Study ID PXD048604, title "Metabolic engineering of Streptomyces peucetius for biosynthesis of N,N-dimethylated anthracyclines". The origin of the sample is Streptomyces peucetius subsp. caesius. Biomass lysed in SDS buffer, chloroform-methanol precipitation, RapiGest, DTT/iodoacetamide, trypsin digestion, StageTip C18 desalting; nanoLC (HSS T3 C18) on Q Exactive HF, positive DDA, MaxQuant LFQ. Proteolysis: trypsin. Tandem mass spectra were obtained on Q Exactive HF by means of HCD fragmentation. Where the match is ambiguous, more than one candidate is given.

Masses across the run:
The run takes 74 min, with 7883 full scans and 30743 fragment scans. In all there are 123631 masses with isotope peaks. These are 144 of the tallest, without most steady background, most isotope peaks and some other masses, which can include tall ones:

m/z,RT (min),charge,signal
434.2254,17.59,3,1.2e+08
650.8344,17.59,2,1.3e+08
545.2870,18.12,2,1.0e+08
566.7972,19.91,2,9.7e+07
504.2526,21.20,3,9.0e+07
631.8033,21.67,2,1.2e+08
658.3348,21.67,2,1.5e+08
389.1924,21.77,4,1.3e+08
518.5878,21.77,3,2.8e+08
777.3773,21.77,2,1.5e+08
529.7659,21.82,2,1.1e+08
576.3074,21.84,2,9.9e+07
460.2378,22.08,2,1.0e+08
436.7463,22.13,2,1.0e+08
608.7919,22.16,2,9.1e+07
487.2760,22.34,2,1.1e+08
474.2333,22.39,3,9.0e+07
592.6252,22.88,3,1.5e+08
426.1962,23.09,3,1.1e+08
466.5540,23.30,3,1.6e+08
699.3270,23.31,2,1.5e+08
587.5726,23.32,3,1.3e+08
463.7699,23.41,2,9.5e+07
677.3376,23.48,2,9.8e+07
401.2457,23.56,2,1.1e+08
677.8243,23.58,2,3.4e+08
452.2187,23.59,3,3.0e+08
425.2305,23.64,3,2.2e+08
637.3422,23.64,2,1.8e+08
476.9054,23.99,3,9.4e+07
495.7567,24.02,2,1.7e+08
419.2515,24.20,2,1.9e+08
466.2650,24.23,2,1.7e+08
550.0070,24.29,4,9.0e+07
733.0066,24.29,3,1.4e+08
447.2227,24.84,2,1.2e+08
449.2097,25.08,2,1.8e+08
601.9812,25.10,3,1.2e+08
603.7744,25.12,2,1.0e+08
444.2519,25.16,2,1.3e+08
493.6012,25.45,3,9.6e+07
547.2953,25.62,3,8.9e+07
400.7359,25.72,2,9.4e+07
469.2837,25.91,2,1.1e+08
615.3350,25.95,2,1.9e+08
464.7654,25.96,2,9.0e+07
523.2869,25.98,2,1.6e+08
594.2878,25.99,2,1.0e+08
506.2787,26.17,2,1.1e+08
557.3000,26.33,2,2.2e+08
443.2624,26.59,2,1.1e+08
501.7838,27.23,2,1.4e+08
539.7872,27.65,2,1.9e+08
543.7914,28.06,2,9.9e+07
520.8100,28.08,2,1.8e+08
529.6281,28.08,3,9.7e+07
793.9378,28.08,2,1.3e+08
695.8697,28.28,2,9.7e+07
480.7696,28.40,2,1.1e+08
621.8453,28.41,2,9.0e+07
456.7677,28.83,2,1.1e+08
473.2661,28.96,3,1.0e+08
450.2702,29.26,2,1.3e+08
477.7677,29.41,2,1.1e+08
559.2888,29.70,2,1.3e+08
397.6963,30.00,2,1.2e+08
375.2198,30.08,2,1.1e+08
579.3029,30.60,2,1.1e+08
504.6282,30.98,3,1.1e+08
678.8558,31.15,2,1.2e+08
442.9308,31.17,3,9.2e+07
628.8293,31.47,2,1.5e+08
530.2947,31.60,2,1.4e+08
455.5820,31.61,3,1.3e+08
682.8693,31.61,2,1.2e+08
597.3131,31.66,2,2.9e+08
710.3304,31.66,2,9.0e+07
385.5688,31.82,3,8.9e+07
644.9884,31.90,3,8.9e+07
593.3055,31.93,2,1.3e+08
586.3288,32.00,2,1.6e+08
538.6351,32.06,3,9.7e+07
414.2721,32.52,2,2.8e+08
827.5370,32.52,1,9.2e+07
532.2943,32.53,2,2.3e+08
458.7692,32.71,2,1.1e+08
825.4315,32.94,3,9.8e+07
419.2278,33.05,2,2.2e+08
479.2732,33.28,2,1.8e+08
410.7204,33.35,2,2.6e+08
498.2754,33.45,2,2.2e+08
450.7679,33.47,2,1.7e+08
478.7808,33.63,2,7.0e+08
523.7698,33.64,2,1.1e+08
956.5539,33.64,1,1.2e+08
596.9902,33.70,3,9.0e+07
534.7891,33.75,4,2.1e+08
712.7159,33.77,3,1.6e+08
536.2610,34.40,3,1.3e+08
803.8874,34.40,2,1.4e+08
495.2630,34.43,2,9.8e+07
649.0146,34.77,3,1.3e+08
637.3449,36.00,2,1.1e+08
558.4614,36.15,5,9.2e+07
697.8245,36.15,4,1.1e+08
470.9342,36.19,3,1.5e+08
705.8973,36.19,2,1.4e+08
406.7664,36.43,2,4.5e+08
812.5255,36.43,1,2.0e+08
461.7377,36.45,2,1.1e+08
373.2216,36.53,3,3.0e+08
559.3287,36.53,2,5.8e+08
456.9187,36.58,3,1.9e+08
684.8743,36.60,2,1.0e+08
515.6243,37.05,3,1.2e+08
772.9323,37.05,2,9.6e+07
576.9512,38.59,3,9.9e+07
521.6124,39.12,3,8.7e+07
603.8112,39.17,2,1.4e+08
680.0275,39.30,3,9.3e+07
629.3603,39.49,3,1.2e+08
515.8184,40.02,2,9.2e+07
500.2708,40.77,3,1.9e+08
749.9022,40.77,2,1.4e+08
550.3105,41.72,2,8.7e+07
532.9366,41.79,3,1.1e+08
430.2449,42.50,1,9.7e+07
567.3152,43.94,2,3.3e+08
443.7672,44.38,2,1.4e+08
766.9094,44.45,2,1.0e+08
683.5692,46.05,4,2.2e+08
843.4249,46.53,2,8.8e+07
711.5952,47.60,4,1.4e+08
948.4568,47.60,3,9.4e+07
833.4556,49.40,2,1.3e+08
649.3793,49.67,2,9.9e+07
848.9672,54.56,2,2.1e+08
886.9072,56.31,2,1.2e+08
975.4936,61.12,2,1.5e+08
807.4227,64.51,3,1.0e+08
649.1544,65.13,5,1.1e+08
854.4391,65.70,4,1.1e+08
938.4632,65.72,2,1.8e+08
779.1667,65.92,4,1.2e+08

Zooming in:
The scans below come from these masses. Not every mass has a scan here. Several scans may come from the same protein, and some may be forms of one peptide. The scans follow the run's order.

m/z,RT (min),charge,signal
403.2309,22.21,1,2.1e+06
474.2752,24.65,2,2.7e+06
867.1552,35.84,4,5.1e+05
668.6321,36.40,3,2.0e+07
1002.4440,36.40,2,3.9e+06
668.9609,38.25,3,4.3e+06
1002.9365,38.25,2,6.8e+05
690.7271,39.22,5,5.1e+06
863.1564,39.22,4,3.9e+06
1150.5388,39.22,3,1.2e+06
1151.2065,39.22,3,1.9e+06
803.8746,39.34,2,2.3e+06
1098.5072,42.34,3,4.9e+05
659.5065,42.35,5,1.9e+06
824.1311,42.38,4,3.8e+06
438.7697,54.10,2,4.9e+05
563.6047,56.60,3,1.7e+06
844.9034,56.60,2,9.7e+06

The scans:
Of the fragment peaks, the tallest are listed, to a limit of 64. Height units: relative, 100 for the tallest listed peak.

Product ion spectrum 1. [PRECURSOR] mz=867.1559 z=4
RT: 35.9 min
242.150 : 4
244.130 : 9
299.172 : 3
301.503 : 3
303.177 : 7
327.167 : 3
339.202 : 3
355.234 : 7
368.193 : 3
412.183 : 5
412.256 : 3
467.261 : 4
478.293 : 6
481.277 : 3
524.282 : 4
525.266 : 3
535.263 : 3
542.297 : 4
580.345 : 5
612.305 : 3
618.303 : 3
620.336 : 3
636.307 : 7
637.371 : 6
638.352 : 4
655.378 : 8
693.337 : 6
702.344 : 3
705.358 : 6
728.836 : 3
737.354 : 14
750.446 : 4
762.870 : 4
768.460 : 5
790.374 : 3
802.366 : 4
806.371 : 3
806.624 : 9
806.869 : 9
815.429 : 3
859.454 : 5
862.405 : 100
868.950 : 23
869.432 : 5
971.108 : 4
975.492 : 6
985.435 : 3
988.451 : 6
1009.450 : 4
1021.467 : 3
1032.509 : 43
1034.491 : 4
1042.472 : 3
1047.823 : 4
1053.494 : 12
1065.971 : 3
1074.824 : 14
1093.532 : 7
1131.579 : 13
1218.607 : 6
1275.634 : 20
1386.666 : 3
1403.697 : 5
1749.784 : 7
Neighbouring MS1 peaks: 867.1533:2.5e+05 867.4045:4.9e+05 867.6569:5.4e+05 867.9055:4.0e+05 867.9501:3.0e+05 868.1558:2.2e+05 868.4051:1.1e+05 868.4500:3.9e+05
Best hit: DKPVDGSRPTPADSSGYFDHTPQNVGM[+15.9949]DFRR (90%)
Ion assignments: 244.130 -> b2, 478.293 -> y3, 612.305 -> b6, 618.303 -> y10^2+, 705.358 -> y12-64^2+, 728.836 -> y12-17^2+, 737.354 -> y12^2+, 806.371 -> y29^4+, 806.624 -> y29^4+ M+1, 806.869 -> y29^4+ M+2, 971.108 -> y26^3+, 988.451 -> b19-17^2+, 1009.450 -> y27^3+, 1042.472 -> y28^3+, 1074.824 -> y29^3+

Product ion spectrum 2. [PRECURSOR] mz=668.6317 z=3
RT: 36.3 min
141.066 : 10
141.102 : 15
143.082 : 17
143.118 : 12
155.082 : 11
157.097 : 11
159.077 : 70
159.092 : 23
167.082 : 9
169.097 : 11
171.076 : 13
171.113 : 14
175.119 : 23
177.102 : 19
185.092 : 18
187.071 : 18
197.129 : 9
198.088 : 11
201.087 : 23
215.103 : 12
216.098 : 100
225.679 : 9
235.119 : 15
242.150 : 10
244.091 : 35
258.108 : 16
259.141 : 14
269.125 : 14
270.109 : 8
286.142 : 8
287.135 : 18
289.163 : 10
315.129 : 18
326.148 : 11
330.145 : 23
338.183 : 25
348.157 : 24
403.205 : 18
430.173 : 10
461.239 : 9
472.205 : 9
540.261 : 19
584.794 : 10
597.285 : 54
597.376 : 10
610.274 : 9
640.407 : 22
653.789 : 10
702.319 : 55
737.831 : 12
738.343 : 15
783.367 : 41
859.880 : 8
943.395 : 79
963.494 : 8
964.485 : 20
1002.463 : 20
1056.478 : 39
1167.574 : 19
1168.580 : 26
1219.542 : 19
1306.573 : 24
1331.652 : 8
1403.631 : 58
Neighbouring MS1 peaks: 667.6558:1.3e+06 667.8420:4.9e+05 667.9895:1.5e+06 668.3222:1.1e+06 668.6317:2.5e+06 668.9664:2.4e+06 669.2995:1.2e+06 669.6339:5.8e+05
Best hit: SAGAGGEAPSYIC[+57.0215]WGHNNR (99%)
Ion assignments: 141.066 -> b2-18, 141.102 -> AP-28 internal, 157.097 -> PS-28 internal, 159.077 -> b2, 159.092 -> W immonium, 167.082 -> PS-18 internal, 169.097 -> AP internal, 175.119 -> y1, 185.092 -> PS internal, 187.071 -> GE internal, 198.088 -> b3-18, 201.087 -> EA internal, 216.098 -> b3, 244.091 -> GGE internal, 258.108 -> GEA internal, 259.141 -> a4, 269.125 -> b4-18, 287.135 -> b4, 289.163 -> y2, 315.129 -> AGGE internal, 326.148 -> b5-18, 330.145 -> PSY-18 internal, 348.157 -> PSY internal, 403.205 -> y3, 461.239 -> PSYI internal, 472.205 -> y7^2+, 540.261 -> y4, 597.285 -> y5, 610.274 -> y9^2+, 653.789 -> y10^2+, 702.319 -> y11^2+, 737.831 -> y12^2+, 783.367 -> y6, 943.395 -> y7, 1056.478 -> y8, 1219.542 -> y9, 1306.573 -> y10, 1403.631 -> y11

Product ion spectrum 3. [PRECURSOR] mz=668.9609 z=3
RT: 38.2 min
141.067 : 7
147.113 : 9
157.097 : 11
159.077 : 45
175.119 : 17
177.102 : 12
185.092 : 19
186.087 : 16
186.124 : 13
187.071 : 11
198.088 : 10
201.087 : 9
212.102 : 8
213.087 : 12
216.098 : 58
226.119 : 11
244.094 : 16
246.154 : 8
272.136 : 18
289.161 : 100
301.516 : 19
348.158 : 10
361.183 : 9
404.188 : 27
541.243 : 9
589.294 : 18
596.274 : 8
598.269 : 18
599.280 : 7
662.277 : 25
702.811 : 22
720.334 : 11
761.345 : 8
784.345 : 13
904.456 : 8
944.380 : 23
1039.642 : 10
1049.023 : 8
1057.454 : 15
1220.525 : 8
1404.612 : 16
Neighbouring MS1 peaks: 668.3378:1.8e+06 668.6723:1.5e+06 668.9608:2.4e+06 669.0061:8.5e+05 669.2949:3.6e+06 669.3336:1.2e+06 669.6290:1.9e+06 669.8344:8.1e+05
Relative to scan 2, the neutral mass is about 0.99 Da heavier. Shared peaks include scan 2's b2, b3, y1 and y2. Moved by the same mass: that scan's y3 to 404.188, y4 to 541.243, y5 to 598.269, y6 to 784.345, y7 to 944.380.
Best hit: SAGAGGEAPSYIC[+57.0215]WGHN[+0.9840]NR (95%)
Ion assignments: 141.067 -> b2-18, 157.097 -> PS-28 internal, 159.077 -> b2, 175.119 -> y1, 185.092 -> PS internal, 186.087 -> GAG internal, 187.071 -> GE internal, 198.088 -> b3-18, 201.087 -> EA internal, 216.098 -> b3, 244.094 -> GGE internal, 272.136 -> y2-17, 289.161 -> y2, 348.158 -> PSY internal, 404.188 -> y3, 541.243 -> y4, 598.269 -> y5, 702.811 -> y11^2+, 784.345 -> y6, 944.380 -> y7, 1057.454 -> y8, 1220.525 -> y9, 1404.612 -> y11

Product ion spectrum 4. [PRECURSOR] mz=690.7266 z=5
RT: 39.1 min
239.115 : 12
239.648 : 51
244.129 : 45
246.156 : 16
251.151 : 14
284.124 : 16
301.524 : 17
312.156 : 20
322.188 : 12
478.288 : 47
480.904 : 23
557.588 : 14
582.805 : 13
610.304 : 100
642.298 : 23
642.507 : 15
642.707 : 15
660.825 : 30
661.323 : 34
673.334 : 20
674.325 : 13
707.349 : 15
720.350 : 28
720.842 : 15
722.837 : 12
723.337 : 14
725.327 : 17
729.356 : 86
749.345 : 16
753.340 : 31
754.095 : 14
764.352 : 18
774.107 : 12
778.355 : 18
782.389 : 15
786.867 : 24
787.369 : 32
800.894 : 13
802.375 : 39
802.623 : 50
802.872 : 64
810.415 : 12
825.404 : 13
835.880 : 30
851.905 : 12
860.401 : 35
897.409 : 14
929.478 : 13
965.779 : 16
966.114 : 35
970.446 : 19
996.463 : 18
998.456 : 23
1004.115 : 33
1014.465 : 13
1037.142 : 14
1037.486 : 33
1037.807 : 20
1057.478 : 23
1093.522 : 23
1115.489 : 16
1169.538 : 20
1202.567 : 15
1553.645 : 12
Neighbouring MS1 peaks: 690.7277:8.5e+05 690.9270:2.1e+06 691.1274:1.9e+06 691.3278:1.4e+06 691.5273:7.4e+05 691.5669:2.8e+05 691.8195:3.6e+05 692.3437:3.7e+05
Relative to scan 1, the neutral mass is about 16.00 Da lighter. Recurring here: scan 1's b2 and y3. Moved by the same mass, divided by the ion's charge: that scan's y10^2+ to 610.304, y12^2+ to 729.356, y26^3+ to 965.779, y27^3+ to 1004.115, y28^3+ to 1037.142.
Best hit: DKPVDGSRPTPADSSGYFDHTPQNVGMDFRR (90%)
Ion assignments: 239.115 -> HT internal, 239.648 -> y3^2+, 244.129 -> b2, 284.124 -> PAD internal, 312.156 -> PVD internal, 478.288 -> y3, 610.304 -> y10^2+, 660.825 -> y11^2+, 661.323 -> y11^2+ M+1, 720.350 -> y12-18^2+, 720.842 -> y12-17^2+, 729.356 -> y12^2+, 764.352 -> y6-17, 778.355 -> y13-17^2+, 786.867 -> y13^2+, 787.369 -> y13^2+ M+1, 860.401 -> y14^2+, 965.779 -> y26^3+, 966.114 -> y26^3+ M+1, 970.446 -> y16^2+, 1004.115 -> y27^3+, 1037.142 -> y28^3+, 1057.478 -> y18^2+, 1202.567 -> y10-17

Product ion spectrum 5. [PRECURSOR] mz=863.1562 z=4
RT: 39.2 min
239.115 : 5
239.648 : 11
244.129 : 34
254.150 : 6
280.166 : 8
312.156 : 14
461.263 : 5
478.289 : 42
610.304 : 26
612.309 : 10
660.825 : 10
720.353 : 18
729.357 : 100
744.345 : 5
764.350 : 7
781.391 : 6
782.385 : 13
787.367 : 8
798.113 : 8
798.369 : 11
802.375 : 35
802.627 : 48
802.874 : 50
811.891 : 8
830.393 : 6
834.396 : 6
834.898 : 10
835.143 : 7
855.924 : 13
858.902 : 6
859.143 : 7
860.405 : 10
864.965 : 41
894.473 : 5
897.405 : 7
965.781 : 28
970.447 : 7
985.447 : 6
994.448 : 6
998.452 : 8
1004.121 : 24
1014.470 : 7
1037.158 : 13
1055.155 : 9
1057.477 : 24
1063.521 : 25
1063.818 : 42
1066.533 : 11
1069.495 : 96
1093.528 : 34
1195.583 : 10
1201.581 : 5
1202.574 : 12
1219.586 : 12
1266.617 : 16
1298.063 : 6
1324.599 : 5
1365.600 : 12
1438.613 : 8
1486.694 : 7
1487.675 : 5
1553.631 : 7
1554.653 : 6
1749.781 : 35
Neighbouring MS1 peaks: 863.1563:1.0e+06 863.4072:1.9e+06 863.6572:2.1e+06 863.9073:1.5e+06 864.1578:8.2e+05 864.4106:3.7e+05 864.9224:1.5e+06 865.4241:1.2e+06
Same neutral mass as scan 4, at another charge and at about the same time. Recurring here: scan 4's y10^2+, y11^2+, y12^2+, y14^2+, y16^2+, y18^2+, y26^3+ and y27^3+.
Best hit: DKPVDGSRPTPADSSGYFDHTPQNVGMDFRR (90%)
Ion assignments: 239.115 -> HT internal, 239.648 -> y3^2+, 244.129 -> b2, 312.156 -> PVD internal, 461.263 -> y3-17, 478.289 -> y3, 610.304 -> y10^2+, 612.309 -> PVDGSR internal, 660.825 -> y11^2+, 720.353 -> y12-18^2+, 729.357 -> y12^2+, 744.345 -> b21^3+, 764.350 -> y6-17, 802.375 -> y29^4+, 802.627 -> y29^4+ M+1, 802.874 -> y29^4+ M+2, 834.396 -> y30^4+, 858.902 -> prec-17^4+, 860.405 -> y14^2+, 965.781 -> y26^3+, 970.447 -> y16^2+, 1004.121 -> y27^3+, 1057.477 -> y18^2+, 1069.495 -> y29^3+, 1201.581 -> y10-18, 1202.574 -> y10-17

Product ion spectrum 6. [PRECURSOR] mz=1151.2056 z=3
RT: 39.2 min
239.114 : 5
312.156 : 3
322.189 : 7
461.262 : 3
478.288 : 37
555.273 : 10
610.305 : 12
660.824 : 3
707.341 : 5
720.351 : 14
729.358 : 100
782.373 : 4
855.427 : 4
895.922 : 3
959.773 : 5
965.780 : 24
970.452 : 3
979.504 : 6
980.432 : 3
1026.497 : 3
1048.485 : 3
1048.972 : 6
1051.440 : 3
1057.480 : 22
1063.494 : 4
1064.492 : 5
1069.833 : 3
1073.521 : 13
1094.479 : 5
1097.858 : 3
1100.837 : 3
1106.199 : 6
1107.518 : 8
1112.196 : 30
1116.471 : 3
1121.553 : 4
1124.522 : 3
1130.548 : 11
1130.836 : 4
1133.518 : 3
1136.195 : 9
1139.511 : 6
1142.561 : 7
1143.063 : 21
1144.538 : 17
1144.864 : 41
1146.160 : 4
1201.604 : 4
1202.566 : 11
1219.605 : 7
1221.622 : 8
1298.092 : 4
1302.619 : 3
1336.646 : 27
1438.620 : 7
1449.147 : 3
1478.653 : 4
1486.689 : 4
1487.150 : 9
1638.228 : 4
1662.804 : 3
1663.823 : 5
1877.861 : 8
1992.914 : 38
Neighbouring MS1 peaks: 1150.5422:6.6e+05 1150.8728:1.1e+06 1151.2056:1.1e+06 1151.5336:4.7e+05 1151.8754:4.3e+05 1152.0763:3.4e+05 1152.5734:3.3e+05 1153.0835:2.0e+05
Best hit: DKPVDGSRPTPADSSGYFDHTPQNVGMDFRR isolated at M+2 (90%)
Ion assignments: 239.114 -> HT internal, 312.156 -> PVD internal, 461.262 -> y3-17, 478.288 -> y3, 555.273 -> b5, 610.305 -> y10^2+, 660.824 -> y11^2+, 707.341 -> y5-17, 720.351 -> y12-18^2+, 729.358 -> y12^2+, 855.427 -> b8, 970.452 -> y16^2+, 1048.485 -> y18-18^2+, 1048.972 -> y18-17^2+, 1057.480 -> y18^2+, 1112.196 -> y30^3+, 1144.538 -> prec-18^3+, 1144.864 -> prec-17^3+, 1201.604 -> y10-18, 1202.566 -> y10-17, 1219.605 -> y10, 1221.622 -> b12, 1298.092 -> y23^2+, 1302.619 -> y11-18, 1336.646 -> b13, 1486.689 -> b28^2+, 1638.228 -> b30^2+, 1877.861 -> b18, 1992.914 -> b19

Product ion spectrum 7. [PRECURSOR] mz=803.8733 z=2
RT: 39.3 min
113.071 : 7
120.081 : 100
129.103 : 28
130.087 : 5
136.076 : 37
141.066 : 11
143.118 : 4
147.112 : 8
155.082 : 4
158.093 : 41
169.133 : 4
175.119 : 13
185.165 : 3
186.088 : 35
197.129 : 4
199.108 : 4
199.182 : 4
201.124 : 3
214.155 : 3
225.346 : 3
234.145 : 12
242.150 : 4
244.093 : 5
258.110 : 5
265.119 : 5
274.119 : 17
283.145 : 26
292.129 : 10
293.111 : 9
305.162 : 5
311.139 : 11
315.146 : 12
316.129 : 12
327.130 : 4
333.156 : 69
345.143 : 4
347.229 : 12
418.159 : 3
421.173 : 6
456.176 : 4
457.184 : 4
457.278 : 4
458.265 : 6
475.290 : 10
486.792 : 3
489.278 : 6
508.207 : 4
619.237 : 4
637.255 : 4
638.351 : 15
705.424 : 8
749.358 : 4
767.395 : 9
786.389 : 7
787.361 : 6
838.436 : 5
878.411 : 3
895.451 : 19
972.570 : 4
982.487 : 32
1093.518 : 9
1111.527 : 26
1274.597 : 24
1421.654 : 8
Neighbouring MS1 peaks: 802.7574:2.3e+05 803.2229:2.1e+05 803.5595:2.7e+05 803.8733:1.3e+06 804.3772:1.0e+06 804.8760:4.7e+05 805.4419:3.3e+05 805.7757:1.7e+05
Best hit: NAFYESGAEYQLSK (99%)
Ion assignments: 120.081 -> F immonium, 129.103 -> y1-18, 130.087 -> y1-17, 136.076 -> Y immonium, 147.112 -> y1, 158.093 -> a2, 186.088 -> b2, 201.124 -> LS internal, 214.155 -> QL-28 internal, 234.145 -> y2, 242.150 -> QL internal, 258.110 -> GAE internal, 265.119 -> YE-28 internal, 283.145 -> FY-28 internal, 292.129 -> YQ internal, 293.111 -> YE internal, 305.162 -> a3, 311.139 -> FY internal, 315.146 -> b3-18, 316.129 -> b3-17, 333.156 -> b3, 345.143 -> ESGA internal, 347.229 -> y3, 421.173 -> EYQ internal, 457.278 -> y4-18, 458.265 -> y4-17, 475.290 -> y4, 638.351 -> y5, 767.395 -> y6, 838.436 -> y7, 895.451 -> y8, 982.487 -> y9, 1093.518 -> y10-18, 1111.527 -> y10, 1274.597 -> y11, 1421.654 -> y12

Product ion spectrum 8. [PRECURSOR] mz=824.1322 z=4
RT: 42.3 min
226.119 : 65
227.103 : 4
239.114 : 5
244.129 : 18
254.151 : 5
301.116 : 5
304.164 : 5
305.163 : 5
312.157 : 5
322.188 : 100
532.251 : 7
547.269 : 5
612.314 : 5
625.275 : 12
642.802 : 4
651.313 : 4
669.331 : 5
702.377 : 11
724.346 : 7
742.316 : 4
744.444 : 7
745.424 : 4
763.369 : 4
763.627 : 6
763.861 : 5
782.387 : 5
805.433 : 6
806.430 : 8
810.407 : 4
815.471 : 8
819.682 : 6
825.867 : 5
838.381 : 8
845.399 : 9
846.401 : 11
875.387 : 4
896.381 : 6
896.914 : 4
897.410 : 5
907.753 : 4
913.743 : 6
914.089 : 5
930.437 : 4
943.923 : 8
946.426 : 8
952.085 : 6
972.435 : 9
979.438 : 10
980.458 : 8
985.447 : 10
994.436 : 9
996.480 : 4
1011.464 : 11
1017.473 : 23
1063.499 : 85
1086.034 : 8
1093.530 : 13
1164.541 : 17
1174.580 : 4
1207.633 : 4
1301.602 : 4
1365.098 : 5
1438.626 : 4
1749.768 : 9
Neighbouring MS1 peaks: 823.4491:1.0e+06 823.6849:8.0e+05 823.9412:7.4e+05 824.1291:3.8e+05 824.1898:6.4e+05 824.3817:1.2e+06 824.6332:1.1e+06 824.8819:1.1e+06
Compared with scan 5, this peptide measures about 156.10 Da lighter. The peaks in common include scan 5's b2. Moved by the same mass, divided by the ion's charge: that scan's y3 to 322.188 (y2 here), y10^2+ to 532.251 (y9^2+ here), y12^2+ to 651.313 (y11^2+ here), y18^2+ to 979.438 (y17^2+ here), y26^3+ to 913.743 (y25^3+ here).
Best hit: DKPVDGSRPTPADSSGYFDHTPQNVGMDFR (90%)
Ion assignments: 226.119 -> b2-18, 227.103 -> b2-17, 239.114 -> HT internal, 244.129 -> b2, 305.163 -> y2-17, 312.157 -> PVD internal, 322.188 -> y2, 532.251 -> y9^2+, 612.314 -> PVDGSR internal, 625.275 -> y5, 642.802 -> y11-17^2+, 651.313 -> y11^2+, 724.346 -> y6, 838.381 -> y7, 913.743 -> y25^3+, 930.437 -> b18-18^2+, 952.085 -> y26^3+, 979.438 -> y17^2+, 1017.473 -> y28^3+, 1063.499 -> y9, 1164.541 -> y10, 1301.602 -> y11

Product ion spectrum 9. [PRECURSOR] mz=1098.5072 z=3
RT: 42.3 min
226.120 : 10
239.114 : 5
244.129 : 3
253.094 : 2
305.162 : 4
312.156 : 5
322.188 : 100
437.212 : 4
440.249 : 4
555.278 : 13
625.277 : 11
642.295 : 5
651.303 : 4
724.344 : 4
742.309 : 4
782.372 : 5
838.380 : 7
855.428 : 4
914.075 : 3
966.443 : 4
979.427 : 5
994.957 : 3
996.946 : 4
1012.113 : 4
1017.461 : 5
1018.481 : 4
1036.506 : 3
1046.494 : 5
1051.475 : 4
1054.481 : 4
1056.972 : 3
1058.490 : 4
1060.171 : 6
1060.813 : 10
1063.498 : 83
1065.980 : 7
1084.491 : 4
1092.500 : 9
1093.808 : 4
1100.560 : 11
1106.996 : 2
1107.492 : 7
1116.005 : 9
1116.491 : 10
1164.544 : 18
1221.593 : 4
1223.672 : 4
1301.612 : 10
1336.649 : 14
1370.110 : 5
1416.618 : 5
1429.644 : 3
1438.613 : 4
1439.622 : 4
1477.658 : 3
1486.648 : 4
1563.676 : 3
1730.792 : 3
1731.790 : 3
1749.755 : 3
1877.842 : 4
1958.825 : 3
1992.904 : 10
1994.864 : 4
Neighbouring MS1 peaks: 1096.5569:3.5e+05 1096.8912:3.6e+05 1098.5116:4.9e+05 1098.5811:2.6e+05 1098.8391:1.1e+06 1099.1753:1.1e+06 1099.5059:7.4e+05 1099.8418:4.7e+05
The same neutral mass as scan 8, at another charge and at about the same time. Shared peaks include that scan's y6, y7, y9, y10, y11, y11^2+, y17^2+ and y28^3+.
Best hit: DKPVDGSRPTPADSSGYFDHTPQNVGMDFR (99%)
Ion assignments: 226.120 -> b2-18, 239.114 -> HT internal, 244.129 -> b2, 253.094 -> DH internal, 305.162 -> y2-17, 312.156 -> PVD internal, 322.188 -> y2, 437.212 -> y3, 440.249 -> b4, 555.278 -> b5, 625.277 -> y5, 642.295 -> y11-18^2+, 651.303 -> y11^2+, 724.344 -> y6, 838.380 -> y7, 855.428 -> b8, 966.443 -> y8, 979.427 -> y17^2+, 996.946 -> b19^2+, 1017.461 -> y28^3+, 1036.506 -> b10-17, 1056.972 -> b20-17^2+, 1063.498 -> y9, 1092.500 -> prec-18^3+, 1106.996 -> b21-18^2+, 1107.492 -> b21-17^2+, 1116.005 -> b21^2+, 1164.544 -> y10, 1301.612 -> y11, 1336.649 -> b13, 1370.110 -> y25^2+, 1416.618 -> y12, 1477.658 -> b28-18^2+, 1486.648 -> b28^2+, 1563.676 -> y13, 1730.792 -> b17, 1731.790 -> b17 M+1, 1877.842 -> b18, 1992.904 -> b19

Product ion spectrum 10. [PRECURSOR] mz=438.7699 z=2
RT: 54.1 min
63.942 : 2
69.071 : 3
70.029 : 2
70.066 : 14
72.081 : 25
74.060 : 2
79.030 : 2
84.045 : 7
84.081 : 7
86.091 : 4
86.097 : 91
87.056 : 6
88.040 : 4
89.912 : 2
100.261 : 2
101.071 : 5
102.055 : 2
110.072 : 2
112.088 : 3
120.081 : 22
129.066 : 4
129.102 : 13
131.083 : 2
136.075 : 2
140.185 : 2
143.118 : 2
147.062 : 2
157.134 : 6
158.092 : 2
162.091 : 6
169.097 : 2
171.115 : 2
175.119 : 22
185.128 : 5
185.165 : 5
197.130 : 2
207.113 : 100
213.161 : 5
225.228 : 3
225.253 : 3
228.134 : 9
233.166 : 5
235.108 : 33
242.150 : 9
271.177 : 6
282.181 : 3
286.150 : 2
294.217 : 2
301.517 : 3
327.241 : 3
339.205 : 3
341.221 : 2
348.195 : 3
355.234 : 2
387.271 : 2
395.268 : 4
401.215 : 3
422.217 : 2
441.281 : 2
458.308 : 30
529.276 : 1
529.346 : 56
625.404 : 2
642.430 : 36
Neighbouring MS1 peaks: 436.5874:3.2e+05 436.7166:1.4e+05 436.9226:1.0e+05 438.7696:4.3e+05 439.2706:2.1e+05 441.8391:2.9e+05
Best hit: SFIAGLLR (95%)
Ion assignments: 86.097 -> L/I immonium, 101.071 -> AG-28 internal, 112.088 -> R-17 immonium, 120.081 -> F immonium, 129.066 -> AG internal, 143.118 -> GL-28 internal, 157.134 -> IA-28 internal, 158.092 -> y1-17, 171.115 -> GL internal, 175.119 -> y1, 185.128 -> IA internal, 207.113 -> a2, 235.108 -> b2, 242.150 -> IAG internal, 271.177 -> y2-17, 348.195 -> b3, 355.234 -> IAGL internal, 401.215 -> b4-18, 441.281 -> y4-17, 458.308 -> y4, 529.346 -> y5, 625.404 -> y6-17, 642.430 -> y6

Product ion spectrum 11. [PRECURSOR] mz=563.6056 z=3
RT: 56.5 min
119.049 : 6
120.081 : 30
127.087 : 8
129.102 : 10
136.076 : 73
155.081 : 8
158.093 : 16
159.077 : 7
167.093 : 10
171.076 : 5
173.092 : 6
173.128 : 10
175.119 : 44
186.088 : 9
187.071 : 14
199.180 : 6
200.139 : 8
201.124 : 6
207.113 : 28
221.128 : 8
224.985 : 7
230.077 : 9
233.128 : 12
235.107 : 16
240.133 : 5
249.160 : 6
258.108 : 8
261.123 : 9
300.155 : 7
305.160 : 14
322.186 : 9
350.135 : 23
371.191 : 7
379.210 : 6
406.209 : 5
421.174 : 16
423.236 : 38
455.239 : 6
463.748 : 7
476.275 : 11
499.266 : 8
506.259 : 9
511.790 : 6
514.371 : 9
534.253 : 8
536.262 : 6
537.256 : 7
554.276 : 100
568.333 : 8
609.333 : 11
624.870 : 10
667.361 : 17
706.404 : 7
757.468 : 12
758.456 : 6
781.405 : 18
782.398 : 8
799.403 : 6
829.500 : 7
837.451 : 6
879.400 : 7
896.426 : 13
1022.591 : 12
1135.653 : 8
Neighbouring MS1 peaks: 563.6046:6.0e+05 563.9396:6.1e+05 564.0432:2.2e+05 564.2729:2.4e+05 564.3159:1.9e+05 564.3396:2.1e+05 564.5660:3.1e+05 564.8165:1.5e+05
Best hit: YADALSTADNIMTFR (99%)
Ion assignments: 120.081 -> F immonium, 136.076 -> Y immonium, 155.081 -> TA-18 internal, 158.093 -> y1-17, 159.077 -> AD-28 internal, 173.092 -> TA internal, 173.128 -> LS-28 internal, 175.119 -> y1, 187.071 -> AD internal, 201.124 -> LS internal, 207.113 -> a2, 230.077 -> DN internal, 235.107 -> b2, 258.108 -> ADA internal, 300.155 -> DAL internal, 305.160 -> y2-17, 322.186 -> y2, 350.135 -> b3, 371.191 -> ADAL internal, 406.209 -> y3-17, 421.174 -> b4, 423.236 -> y3, 506.259 -> a5, 534.253 -> b5, 536.262 -> y4-18, 537.256 -> y4-17, 554.276 -> y4, 667.361 -> y5, 781.405 -> y6, 879.400 -> y7-17, 896.426 -> y7

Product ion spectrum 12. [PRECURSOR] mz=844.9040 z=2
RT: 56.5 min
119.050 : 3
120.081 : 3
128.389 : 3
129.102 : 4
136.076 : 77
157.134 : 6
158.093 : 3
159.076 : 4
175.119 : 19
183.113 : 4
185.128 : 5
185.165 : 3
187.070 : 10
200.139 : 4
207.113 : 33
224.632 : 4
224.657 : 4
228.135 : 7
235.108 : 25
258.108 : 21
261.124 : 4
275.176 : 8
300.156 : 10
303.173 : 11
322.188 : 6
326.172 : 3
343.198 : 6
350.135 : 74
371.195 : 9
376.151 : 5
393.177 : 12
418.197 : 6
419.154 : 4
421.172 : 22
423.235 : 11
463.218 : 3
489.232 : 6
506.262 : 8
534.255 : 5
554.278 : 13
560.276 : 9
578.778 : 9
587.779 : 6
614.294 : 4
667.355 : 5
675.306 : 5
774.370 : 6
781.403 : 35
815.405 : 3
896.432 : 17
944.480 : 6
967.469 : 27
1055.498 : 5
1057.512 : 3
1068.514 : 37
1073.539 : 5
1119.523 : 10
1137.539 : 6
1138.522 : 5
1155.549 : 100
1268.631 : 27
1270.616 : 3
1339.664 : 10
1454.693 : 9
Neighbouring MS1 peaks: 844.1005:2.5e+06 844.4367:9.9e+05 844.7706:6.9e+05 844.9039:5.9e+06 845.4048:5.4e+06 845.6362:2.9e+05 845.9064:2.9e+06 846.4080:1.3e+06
Same neutral mass as scan 11, in a different charge state and at about the same time. Recurring here: that scan's b5, y1, y2, y3, y4, y5, y6 and y7.
Best hit: YADALSTADNIMTFR (99%)
Ion assignments: 120.081 -> F immonium, 136.076 -> Y immonium, 157.134 -> AL-28 internal, 158.093 -> y1-17, 159.076 -> AD-28 internal, 175.119 -> y1, 185.128 -> AL internal, 187.070 -> AD internal, 200.139 -> NI-28 internal, 207.113 -> a2, 228.135 -> NI internal, 235.108 -> b2, 258.108 -> ADA internal, 300.156 -> DAL internal, 322.188 -> y2, 350.135 -> b3, 371.195 -> ADAL internal, 393.177 -> a4, 421.172 -> b4, 423.235 -> y3, 506.262 -> a5, 534.255 -> b5, 554.278 -> y4, 667.355 -> y5, 781.403 -> y6, 896.432 -> y7, 967.469 -> y8, 1068.514 -> y9, 1137.539 -> y10-18, 1138.522 -> y10-17, 1155.549 -> y10, 1268.631 -> y11, 1339.664 -> y12, 1454.693 -> y13

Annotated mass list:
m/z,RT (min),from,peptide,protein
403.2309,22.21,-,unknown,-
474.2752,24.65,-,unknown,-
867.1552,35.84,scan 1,DKPVDGSRPTPADSSGYFDHTPQNVGM[+15.9949]DFRR,Glutamine synthetase family protein (A0ABY6I7N5)
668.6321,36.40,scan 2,SAGAGGEAPSYIC[+57.0215]WGHNNR,Glutamine synthetase family protein (A0ABY6I7N5)
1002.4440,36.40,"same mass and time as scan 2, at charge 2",SAGAGGEAPSYIC[+57.0215]WGHNNR,Glutamine synthetase family protein (A0ABY6I7N5)
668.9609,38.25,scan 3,SAGAGGEAPSYIC[+57.0215]WGHN[+0.9840]NR,Glutamine synthetase family protein (A0ABY6I7N5)
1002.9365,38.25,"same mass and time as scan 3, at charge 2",SAGAGGEAPSYIC[+57.0215]WGHN[+0.9840]NR,Glutamine synthetase family protein (A0ABY6I7N5)
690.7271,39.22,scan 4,DKPVDGSRPTPADSSGYFDHTPQNVGMDFRR,Glutamine synthetase family protein (A0ABY6I7N5)
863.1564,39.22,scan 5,DKPVDGSRPTPADSSGYFDHTPQNVGMDFRR,Glutamine synthetase family protein (A0ABY6I7N5)
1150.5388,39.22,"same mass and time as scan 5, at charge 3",DKPVDGSRPTPADSSGYFDHTPQNVGMDFRR,Glutamine synthetase family protein (A0ABY6I7N5)
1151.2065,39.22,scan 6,DKPVDGSRPTPADSSGYFDHTPQNVGMDFRR isolated at M+2,Glutamine synthetase family protein (A0ABY6I7N5)
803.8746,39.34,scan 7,NAFYESGAEYQLSK,Glutamine synthetase family protein (A0ABY6I7N5)
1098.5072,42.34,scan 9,DKPVDGSRPTPADSSGYFDHTPQNVGMDFR,Glutamine synthetase family protein (A0ABY6I7N5)
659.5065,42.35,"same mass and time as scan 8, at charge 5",DKPVDGSRPTPADSSGYFDHTPQNVGMDFR,Glutamine synthetase family protein (A0ABY6I7N5)
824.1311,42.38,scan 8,DKPVDGSRPTPADSSGYFDHTPQNVGMDFR,Glutamine synthetase family protein (A0ABY6I7N5)
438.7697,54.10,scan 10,SFIAGLLR,Glutamine synthetase family protein (A0ABY6I7N5)
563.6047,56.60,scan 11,YADALSTADNIMTFR,Glutamine synthetase family protein (A0ABY6I7N5)
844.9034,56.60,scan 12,YADALSTADNIMTFR,Glutamine synthetase family protein (A0ABY6I7N5)

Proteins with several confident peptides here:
- Scans 1, 2, 3, 4, 5, 6, 7, 8, 9, 10, 11 and 12: 6 peptides of Glutamine synthetase family protein (OGH68_09860, A0ABY6I7N5). These scans cover residues 138-168, 199-213, 254-267, 271-278 and 304-322 of its 453 residues.